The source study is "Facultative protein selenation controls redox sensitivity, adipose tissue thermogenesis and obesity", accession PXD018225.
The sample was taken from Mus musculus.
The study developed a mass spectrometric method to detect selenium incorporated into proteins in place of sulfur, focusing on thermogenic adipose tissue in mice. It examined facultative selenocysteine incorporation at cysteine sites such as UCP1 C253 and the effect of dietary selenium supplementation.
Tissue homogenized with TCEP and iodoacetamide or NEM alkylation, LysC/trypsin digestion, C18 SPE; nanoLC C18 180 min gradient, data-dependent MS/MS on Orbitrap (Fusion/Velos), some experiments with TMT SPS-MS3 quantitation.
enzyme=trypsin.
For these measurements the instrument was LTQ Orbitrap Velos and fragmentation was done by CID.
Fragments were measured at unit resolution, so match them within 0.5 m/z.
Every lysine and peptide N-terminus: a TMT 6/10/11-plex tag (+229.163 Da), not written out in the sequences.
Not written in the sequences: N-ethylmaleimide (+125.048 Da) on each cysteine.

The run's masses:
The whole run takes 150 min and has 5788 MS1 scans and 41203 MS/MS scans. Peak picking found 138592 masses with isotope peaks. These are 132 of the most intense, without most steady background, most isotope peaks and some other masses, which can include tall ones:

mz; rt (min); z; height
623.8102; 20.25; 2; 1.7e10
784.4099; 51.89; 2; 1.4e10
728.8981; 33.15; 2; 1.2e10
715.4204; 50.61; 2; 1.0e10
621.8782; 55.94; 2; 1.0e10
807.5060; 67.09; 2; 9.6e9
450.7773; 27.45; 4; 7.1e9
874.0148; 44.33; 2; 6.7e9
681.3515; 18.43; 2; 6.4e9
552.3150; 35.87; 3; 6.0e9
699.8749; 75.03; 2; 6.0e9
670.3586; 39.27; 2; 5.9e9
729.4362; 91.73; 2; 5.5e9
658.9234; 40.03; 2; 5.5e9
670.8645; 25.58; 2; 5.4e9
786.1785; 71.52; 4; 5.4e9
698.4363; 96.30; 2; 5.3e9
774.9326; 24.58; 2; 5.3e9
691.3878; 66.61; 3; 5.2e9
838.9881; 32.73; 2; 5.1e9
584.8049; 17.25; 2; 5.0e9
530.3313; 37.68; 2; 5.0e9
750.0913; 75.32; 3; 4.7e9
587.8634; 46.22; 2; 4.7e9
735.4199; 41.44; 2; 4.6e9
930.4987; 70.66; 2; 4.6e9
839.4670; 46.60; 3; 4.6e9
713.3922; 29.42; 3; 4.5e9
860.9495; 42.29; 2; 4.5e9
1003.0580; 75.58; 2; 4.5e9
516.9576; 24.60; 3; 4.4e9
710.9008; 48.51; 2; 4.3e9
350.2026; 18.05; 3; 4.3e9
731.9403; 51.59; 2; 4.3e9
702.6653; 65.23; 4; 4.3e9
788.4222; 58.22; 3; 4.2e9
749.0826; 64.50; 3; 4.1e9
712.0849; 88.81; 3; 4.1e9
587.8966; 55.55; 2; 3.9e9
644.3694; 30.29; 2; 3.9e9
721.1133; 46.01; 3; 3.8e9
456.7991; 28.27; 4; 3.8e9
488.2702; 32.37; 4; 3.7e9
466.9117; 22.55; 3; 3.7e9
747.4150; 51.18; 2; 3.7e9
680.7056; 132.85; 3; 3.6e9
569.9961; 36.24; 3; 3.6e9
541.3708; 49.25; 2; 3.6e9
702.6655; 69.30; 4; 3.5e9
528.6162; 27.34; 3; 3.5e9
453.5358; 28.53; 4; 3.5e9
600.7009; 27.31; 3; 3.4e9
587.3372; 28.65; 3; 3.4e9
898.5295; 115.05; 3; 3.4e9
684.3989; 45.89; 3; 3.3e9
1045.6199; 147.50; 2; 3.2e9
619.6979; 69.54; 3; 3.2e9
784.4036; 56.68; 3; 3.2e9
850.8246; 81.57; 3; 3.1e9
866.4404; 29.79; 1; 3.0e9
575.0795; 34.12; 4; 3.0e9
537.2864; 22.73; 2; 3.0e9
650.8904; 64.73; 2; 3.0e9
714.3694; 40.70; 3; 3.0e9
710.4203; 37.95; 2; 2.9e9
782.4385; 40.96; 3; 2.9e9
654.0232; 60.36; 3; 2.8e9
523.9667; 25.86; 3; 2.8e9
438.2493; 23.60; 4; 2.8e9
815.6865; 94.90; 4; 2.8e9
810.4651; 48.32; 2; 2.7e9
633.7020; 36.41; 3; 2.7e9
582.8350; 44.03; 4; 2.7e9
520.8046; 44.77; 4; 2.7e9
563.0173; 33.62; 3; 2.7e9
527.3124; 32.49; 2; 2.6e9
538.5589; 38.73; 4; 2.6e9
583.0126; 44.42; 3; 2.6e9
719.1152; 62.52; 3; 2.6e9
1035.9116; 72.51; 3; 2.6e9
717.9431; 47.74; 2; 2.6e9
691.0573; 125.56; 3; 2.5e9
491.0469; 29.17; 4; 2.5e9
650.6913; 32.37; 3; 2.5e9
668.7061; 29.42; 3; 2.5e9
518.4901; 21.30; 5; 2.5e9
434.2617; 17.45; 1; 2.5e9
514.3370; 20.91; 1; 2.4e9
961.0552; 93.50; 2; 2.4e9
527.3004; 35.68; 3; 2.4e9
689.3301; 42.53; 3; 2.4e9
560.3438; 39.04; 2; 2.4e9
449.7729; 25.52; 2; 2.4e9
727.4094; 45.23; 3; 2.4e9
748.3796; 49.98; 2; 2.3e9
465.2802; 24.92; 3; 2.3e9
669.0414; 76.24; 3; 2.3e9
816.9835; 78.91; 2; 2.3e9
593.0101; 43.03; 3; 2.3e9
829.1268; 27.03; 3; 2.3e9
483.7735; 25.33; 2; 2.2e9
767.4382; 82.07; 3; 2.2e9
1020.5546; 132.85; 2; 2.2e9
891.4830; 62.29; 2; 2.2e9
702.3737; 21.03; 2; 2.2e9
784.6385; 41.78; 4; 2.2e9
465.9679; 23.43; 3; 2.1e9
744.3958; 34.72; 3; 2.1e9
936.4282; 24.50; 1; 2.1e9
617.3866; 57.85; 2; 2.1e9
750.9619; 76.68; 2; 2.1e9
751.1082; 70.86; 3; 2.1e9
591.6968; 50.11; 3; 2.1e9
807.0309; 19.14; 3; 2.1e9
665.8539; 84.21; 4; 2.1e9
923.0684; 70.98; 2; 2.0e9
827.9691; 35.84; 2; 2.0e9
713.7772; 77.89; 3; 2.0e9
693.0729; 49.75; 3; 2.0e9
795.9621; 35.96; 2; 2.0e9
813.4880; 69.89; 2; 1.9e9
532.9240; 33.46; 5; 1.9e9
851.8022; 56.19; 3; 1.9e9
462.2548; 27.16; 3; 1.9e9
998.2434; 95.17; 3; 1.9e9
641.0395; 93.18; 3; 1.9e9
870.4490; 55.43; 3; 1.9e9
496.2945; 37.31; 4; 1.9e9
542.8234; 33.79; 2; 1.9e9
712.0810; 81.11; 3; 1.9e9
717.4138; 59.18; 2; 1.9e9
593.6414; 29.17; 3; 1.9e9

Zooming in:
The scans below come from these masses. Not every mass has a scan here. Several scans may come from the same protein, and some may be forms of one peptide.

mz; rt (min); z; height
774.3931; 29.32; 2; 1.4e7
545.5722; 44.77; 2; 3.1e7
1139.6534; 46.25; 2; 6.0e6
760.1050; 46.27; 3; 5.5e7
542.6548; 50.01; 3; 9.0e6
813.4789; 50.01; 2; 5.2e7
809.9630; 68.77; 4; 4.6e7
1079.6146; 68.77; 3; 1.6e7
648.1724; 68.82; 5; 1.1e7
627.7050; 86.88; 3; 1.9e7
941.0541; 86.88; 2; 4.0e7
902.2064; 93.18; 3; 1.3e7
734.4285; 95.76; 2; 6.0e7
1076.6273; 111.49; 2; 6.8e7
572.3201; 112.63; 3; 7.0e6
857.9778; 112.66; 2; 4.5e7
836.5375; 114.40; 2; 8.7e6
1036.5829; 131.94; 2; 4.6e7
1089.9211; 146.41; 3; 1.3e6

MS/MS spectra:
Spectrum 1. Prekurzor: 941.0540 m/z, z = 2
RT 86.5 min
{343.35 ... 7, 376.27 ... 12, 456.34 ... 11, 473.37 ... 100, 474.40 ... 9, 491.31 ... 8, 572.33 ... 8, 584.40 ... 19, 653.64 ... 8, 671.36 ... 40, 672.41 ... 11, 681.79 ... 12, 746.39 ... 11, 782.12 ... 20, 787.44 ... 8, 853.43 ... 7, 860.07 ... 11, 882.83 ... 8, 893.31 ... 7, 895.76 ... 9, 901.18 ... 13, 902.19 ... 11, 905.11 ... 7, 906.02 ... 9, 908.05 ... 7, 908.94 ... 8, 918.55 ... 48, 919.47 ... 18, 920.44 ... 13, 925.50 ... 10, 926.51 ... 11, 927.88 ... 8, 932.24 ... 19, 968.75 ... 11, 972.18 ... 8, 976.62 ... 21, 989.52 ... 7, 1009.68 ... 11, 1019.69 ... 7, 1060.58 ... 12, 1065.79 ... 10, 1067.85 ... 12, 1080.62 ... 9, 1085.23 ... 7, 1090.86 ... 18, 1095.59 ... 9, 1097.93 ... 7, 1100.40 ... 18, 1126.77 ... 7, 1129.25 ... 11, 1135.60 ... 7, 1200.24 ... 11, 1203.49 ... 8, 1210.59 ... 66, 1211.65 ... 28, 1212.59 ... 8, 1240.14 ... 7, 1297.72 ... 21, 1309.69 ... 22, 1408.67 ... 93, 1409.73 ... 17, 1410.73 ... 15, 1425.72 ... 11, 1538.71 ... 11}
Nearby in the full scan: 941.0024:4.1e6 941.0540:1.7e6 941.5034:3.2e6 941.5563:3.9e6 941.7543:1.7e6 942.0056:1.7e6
Labelled peaks:
343.35: b1
376.27: y1
456.34: b2
473.37: y2
474.40: y2 13C
572.33: y3
584.40: b3
671.36: b4 or y4
932.24: parent-H2O^2
1095.59: b7
1210.59: y8 or b8
1297.72: y9
1309.69: b9
1408.67: b10
1409.73: b10 13C
1425.72: y10
1538.71: y11
Proposed peptide: LLQSPCVDVVPK (confidence 99%)

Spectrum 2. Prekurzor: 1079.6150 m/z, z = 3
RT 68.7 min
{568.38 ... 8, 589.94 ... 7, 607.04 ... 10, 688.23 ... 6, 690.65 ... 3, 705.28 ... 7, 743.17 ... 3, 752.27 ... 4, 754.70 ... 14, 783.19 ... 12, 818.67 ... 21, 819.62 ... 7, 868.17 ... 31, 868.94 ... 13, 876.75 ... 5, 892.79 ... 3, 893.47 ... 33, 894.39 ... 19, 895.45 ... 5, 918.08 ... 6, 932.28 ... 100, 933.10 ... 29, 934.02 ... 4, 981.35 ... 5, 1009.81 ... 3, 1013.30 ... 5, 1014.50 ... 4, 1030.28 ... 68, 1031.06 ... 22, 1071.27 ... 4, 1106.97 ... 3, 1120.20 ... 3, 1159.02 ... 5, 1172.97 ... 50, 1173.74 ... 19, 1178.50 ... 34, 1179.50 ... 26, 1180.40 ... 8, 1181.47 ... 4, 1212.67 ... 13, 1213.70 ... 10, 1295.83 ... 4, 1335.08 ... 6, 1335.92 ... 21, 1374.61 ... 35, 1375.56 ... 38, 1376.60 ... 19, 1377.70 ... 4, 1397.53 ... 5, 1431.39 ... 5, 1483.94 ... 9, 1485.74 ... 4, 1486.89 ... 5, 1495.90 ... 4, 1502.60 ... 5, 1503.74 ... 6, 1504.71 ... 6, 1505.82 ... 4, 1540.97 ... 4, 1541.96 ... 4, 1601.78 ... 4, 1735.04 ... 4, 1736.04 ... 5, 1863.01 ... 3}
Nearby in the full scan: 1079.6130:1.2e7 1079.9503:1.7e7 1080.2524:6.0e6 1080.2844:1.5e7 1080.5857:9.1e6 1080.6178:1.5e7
Labelled peaks:
568.38: y5
589.94: y11^2
607.04: b9^2
754.70: b12^2
783.19: b13^2
818.67: b14^2
868.17: b15^2
893.47: y8
894.39: y8 13C
932.28: b16^2
1030.28: b18^2
1172.97: b21^2
1178.50: y11
1179.50: y11 13C
1212.67: b9
1213.70: b9 13C
1374.61: y13
1502.60: y14
1503.74: y14 13C
1601.78: y15
1735.04: b15
1736.04: b15 13C
1863.01: b16
Proposed peptide: KAVQGGAAAPVVGAVQPVPGMPPMPQAPR (confidence 90%)

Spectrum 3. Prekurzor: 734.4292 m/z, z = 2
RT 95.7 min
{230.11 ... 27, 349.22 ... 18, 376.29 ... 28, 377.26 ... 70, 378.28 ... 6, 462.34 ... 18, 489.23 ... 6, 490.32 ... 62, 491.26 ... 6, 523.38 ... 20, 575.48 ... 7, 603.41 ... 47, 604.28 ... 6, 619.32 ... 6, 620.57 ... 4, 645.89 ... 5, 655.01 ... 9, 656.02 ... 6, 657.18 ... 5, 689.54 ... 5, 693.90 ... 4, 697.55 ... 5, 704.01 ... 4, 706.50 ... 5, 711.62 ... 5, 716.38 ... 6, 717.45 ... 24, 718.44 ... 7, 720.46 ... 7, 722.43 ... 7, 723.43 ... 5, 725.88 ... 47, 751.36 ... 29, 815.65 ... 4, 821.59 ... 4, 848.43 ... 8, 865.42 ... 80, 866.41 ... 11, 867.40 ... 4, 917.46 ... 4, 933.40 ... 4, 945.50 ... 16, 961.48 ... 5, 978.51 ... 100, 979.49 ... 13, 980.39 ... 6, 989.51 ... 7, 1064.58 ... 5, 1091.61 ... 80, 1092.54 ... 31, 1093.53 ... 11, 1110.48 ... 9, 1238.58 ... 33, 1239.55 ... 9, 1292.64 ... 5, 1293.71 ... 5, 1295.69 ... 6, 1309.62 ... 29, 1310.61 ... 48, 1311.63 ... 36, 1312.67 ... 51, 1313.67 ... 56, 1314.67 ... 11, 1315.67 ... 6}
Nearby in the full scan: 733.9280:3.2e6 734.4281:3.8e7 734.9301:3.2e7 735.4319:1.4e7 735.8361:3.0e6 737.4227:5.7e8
Labelled peaks:
349.22: a1
376.29: y1
377.26: b1
378.28: b1 13C
462.34: a2
490.32: b2
491.26: b2 13C
523.38: y2
575.48: a3
603.41: b3
604.28: b3 13C
689.54: a4
717.45: b4
718.44: b4 13C
725.88: parent-H2O^2
751.36: y3
848.43: y4-NH3
865.42: y4
866.41: y4 13C
917.46: a5
945.50: b5
961.48: y5-NH3
978.51: y5
979.49: y5 13C
1064.58: a6
1091.61: y6
Proposed peptide: FIINCFK (confidence 99%)

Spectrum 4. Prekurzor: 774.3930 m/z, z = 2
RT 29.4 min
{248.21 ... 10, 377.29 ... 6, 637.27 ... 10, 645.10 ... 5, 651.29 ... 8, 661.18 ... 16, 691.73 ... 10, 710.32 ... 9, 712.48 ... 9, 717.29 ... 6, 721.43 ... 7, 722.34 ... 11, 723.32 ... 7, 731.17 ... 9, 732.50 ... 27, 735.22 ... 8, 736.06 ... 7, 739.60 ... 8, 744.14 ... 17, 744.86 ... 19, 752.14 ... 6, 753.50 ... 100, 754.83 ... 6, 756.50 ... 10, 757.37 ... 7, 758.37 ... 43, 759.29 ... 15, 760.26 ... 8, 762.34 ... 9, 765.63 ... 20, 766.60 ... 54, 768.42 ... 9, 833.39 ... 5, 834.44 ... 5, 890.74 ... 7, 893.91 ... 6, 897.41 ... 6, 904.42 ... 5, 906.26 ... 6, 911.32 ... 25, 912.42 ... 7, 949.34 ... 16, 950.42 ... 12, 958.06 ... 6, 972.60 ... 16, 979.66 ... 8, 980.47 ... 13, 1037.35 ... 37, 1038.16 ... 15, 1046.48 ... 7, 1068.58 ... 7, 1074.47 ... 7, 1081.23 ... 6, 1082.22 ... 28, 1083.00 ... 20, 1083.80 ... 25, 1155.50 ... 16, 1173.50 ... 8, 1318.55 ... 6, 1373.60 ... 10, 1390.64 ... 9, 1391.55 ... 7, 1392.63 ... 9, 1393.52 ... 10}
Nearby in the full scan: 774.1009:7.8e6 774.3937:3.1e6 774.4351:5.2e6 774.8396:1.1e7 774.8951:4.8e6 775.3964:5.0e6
Labelled peaks:
637.27: y5
651.29: b4
765.63: parent-H2O^2
766.60: y6
897.41: y7
911.32: b6
912.42: b6 13C
1046.48: a7
1068.58: y9
1074.47: b7
1155.50: y10 or b8-H2O
1173.50: b8
1373.60: b10
Proposed peptide: YSGNMEYVISR (confidence 99%)

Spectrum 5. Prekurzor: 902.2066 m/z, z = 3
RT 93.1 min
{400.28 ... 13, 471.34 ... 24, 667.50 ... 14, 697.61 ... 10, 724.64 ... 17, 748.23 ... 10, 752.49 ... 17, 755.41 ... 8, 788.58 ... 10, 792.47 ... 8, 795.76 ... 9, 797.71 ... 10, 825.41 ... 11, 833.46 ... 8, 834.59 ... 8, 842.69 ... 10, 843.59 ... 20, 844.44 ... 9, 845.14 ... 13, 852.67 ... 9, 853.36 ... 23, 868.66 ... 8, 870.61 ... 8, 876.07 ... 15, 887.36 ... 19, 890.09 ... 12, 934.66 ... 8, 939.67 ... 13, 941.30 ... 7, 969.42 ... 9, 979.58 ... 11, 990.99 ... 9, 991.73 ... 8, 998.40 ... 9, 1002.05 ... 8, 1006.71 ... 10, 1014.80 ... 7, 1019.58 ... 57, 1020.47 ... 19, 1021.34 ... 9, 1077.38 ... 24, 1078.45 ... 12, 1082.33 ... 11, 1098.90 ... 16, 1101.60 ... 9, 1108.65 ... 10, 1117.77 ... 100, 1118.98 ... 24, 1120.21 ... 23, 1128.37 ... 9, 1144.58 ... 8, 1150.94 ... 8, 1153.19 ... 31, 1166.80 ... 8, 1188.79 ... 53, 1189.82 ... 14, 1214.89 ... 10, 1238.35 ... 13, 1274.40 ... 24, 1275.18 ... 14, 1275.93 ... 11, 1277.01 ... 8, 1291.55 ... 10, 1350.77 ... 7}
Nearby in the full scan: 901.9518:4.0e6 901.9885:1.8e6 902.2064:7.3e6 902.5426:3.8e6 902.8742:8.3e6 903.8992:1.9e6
Labelled peaks:
400.28: b2
471.34: b3
667.50: b5
724.64: b6
792.47: y7
843.59: y16^2
990.99: y19^2
1019.58: b9 or y20^2
1117.77: y22^2
1153.19: y23^2
1188.79: y24^2
Proposed peptide: VAAPVGPVVPTPTVLPMGAPVPRPR (confidence 90%)

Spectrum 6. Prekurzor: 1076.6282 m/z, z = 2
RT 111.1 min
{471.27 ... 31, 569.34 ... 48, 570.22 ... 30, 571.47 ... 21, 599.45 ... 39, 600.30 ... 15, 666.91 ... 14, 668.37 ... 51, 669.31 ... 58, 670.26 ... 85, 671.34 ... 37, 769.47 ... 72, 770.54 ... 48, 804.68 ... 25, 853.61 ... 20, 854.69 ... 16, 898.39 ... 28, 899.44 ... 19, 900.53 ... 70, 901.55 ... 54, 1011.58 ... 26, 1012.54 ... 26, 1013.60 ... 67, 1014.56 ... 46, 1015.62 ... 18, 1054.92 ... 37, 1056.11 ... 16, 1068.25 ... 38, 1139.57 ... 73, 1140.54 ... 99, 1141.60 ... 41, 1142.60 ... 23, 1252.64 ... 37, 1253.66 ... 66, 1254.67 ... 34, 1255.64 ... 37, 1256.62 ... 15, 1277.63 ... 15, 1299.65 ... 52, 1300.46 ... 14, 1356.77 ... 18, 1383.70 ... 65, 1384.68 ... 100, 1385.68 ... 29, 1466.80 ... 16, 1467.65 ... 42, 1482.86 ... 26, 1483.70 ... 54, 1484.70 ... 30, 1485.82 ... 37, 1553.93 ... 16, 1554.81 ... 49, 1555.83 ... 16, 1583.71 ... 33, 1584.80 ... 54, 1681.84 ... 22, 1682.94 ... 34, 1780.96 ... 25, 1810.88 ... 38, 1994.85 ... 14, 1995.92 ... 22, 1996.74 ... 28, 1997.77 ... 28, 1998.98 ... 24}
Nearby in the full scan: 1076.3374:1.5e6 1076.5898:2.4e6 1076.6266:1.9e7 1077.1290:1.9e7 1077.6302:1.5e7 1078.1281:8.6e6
Labelled peaks:
471.27: b2
569.34: y5
571.47: a3
599.45: b3
600.30: b3 13C
668.37: y6
670.26: b4
671.34: b4 13C
769.47: b5
898.39: y8
899.44: y8 13C
900.53: b6
1011.58: y9
1013.60: b7
1014.56: b7 13C
1139.57: y11
1252.64: y12
1383.70: y13
1466.80: b12-H2O
1482.86: y14
1553.93: y15
1681.84: y16
Proposed peptide: LQQAVMLGALTEVPVPTR (confidence 99%)

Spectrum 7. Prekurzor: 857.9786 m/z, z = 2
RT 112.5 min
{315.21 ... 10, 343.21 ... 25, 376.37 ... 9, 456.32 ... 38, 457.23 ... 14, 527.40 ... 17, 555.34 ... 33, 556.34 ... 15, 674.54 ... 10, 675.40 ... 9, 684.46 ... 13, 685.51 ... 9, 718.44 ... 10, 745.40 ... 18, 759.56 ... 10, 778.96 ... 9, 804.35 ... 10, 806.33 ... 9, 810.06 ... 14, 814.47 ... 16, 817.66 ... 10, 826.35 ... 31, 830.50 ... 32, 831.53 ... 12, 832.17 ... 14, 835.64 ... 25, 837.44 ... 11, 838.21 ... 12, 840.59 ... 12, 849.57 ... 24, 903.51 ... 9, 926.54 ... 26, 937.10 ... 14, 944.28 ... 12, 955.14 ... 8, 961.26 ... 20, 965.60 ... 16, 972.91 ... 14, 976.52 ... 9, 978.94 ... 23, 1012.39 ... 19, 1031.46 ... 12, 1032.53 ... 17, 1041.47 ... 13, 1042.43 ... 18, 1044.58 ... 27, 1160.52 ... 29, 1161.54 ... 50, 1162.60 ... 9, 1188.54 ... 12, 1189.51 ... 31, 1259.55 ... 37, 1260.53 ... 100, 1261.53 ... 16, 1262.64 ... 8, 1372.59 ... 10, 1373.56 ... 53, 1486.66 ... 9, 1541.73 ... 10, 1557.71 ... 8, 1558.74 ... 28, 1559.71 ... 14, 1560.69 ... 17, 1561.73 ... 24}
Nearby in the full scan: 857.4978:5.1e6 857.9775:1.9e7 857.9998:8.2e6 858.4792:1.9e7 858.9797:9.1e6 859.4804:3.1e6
Labelled peaks:
315.21: a1
343.21: b1
456.32: b2 or y4
527.40: b3
555.34: y5
556.34: y5 13C
674.54: b4
684.46: y6
1031.46: b6
1041.47: y8
1160.52: b7
1188.54: y9
1259.55: y10
1372.59: y11
Proposed peptide: LIAFCEEVPALR (confidence 99%)

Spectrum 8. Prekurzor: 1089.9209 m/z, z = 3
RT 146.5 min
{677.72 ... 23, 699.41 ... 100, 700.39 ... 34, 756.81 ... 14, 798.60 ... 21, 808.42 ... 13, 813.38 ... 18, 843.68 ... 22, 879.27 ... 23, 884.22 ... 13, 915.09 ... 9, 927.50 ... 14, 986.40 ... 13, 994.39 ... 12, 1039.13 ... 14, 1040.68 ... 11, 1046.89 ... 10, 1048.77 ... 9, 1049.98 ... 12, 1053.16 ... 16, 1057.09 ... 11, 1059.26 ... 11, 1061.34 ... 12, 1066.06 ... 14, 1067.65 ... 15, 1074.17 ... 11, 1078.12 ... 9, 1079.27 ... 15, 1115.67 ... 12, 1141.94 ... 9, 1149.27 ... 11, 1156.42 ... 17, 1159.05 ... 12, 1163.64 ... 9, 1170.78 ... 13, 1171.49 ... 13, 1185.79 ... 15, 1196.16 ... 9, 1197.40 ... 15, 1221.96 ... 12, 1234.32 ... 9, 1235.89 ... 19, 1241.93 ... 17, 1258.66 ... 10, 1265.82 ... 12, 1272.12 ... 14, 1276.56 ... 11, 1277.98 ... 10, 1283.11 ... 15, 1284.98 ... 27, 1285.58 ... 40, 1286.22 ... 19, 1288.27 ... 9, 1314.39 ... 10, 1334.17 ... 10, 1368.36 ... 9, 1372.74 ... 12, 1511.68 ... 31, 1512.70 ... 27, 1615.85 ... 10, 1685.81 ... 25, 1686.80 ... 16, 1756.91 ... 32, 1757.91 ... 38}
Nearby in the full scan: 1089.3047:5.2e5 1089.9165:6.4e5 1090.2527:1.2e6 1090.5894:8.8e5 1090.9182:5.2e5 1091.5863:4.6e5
Labelled peaks:
699.41: y6
700.39: y6 13C
798.60: y7
843.68: b14^2
879.27: b15^2
927.50: y8
1040.68: y9
1171.49: y10 or b20^2
1235.89: b21^2
1285.58: b22^2
1372.74: b11
1511.68: y13
1512.70: y13 13C
1685.81: b14
1686.80: b14 13C
1756.91: b15
1757.91: b15 13C
Proposed peptide: GILEINETSSVLEAAPDQMIEVPNSIIR (confidence 90%)

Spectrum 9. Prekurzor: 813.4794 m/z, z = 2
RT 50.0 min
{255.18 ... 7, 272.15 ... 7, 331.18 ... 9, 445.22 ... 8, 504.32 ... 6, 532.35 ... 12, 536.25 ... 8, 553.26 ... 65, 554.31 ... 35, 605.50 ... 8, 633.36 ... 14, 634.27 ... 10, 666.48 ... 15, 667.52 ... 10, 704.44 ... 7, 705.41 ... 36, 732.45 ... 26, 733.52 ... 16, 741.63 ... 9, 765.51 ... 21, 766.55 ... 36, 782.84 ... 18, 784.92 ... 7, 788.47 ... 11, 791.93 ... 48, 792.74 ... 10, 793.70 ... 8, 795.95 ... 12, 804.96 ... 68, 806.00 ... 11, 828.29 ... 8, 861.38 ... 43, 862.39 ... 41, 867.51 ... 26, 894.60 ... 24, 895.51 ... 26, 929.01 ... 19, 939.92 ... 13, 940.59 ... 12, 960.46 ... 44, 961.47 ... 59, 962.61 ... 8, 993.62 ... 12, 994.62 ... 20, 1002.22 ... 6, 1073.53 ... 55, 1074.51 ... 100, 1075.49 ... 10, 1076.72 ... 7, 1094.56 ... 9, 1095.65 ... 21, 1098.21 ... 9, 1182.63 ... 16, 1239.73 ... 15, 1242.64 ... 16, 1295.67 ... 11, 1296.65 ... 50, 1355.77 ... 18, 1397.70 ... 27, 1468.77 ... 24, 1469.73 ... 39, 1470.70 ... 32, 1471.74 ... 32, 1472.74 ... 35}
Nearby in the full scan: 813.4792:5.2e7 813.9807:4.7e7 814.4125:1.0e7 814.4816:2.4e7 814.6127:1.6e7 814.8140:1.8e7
Labelled peaks:
255.18: y2-NH3
272.15: y2
331.18: b1
445.22: b3
504.32: a4
532.35: b4
536.25: y5-NH3
553.26: y5
633.36: b5
666.48: y6
704.44: a6
732.45: b6
733.52: b6 13C
765.51: y7
804.96: parent-H2O^2
861.38: b7
894.60: y8
960.46: b8
993.62: y9
1073.53: b9
1094.56: y10
1295.67: y13
Proposed peptide: TGGSTVEVIPALPR (confidence 99%)

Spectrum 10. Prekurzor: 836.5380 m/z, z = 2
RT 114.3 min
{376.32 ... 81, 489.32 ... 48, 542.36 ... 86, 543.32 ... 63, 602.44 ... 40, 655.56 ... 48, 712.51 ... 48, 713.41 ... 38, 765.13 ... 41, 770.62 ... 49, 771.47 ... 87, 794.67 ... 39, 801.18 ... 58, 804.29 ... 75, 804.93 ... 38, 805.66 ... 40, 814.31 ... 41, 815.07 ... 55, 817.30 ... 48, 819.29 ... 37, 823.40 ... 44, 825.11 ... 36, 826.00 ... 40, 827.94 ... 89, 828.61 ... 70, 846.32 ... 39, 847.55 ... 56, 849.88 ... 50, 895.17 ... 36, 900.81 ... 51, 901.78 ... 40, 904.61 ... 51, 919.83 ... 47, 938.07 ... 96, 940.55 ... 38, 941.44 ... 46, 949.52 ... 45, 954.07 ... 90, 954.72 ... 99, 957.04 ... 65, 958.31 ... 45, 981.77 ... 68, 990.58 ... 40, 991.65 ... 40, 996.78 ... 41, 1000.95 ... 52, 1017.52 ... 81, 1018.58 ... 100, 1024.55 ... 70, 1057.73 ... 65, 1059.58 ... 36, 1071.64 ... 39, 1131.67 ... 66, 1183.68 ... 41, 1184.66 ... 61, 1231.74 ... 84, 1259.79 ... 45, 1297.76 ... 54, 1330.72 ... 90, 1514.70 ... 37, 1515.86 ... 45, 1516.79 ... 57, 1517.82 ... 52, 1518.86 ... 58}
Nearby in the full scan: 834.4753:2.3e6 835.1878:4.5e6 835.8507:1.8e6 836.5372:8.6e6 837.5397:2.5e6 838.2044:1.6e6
Labelled peaks:
376.32: y1
489.32: y2
542.36: b3
602.44: y3
655.56: b4
712.51: b5
827.94: parent-H2O^2
847.55: y5
1017.52: y7
1183.68: b9
Proposed peptide: IAQLGINMLLK (confidence 90%)

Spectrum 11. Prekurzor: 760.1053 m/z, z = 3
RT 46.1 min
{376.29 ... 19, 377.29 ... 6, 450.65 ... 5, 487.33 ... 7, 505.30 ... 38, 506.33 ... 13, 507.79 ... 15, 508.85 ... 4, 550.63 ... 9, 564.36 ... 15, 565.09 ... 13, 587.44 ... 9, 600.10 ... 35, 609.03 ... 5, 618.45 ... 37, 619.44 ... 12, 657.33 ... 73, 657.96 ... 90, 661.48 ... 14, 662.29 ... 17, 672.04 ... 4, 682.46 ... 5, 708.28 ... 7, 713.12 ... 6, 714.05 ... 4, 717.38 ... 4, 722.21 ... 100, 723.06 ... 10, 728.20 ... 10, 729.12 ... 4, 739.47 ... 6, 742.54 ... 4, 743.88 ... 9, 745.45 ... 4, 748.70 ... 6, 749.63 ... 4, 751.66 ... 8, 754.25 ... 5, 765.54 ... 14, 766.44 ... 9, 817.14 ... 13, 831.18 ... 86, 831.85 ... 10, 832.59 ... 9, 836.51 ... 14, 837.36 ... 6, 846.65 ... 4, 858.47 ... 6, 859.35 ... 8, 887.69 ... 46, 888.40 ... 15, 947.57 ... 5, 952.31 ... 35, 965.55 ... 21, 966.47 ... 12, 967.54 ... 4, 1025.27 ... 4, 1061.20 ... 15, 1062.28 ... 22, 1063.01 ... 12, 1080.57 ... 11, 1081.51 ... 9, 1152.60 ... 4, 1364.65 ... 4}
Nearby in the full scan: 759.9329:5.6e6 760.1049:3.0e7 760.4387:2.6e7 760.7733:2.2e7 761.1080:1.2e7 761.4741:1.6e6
Labelled peaks:
376.29: y1
377.29: y1 13C
487.33: y2-H2O
505.30: y2
506.33: y2 13C
507.79: b5^2
564.36: b6^2
587.44: b1
600.10: b7^2
618.45: y3
619.44: y3 13C
657.33: b8^2
722.21: b9^2
745.45: y11-H2O^2
765.54: y4
766.44: y4 13C
831.18: b11^2
836.51: y5
837.36: y5 13C
846.65: y13^2
887.69: b12^2
947.57: y6-H2O
952.31: b13^2
965.55: y6
966.47: y6 13C
1080.57: y7
1081.51: y7 13C
Proposed peptide: KPSENLADEAFLEK (confidence 99%)

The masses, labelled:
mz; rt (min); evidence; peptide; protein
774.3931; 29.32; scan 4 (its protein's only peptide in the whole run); YSGNMEYVISR; Lats1 (rests on one peptide)
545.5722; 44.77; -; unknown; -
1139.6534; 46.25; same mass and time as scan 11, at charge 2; KPSENLADEAFLEK; Adck2
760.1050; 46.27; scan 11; KPSENLADEAFLEK; Adck2
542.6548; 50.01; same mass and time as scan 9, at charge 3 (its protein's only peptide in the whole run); TGGSTVEVIPALPR; Trappc9 (rests on one peptide)
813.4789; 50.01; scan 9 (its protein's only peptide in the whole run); TGGSTVEVIPALPR; Trappc9 (rests on one peptide)
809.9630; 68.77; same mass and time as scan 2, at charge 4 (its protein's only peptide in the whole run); KAVQGGAAAPVVGAVQPVPGMPPMPQAPR; Snrpa (rests on one peptide)
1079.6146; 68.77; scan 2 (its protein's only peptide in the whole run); KAVQGGAAAPVVGAVQPVPGMPPMPQAPR; Snrpa (rests on one peptide)
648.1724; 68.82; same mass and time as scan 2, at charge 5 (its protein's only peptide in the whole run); KAVQGGAAAPVVGAVQPVPGMPPMPQAPR; Snrpa (rests on one peptide)
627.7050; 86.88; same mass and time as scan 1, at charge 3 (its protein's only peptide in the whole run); LLQSPCVDVVPK; Slc38a7 (rests on one peptide)
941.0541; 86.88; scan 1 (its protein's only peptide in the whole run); LLQSPCVDVVPK; Slc38a7 (rests on one peptide)
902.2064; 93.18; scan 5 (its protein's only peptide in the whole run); VAAPVGPVVPTPTVLPMGAPVPRPR; Sf3b2 (rests on one peptide)
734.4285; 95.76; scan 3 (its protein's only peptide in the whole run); FIINCFK; Mospd2 (rests on one peptide)
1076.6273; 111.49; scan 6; LQQAVMLGALTEVPVPTR; Slc4a4
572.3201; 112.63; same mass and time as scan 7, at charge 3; LIAFCEEVPALR; Ifi204
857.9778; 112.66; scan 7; LIAFCEEVPALR; Ifi204
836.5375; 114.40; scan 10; IAQLGINMLLK; Adck2
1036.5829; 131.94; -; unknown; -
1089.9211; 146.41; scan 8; GILEINETSSVLEAAPDQMIEVPNSIIR; Ifi204

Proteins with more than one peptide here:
- Scans 7 and 8: 2 peptides of Interferon-activable protein 204 (Ifi204, P0DOV2). These scans cover residues 65-76 and 293-320 of its 619 residues.
- Scans 10 and 11: 2 peptides of Uncharacterized aarF domain-containing protein kinase 2 (Adck2, Q6NSR3). These scans cover residues 255-268 and 415-425 of its 617 residues.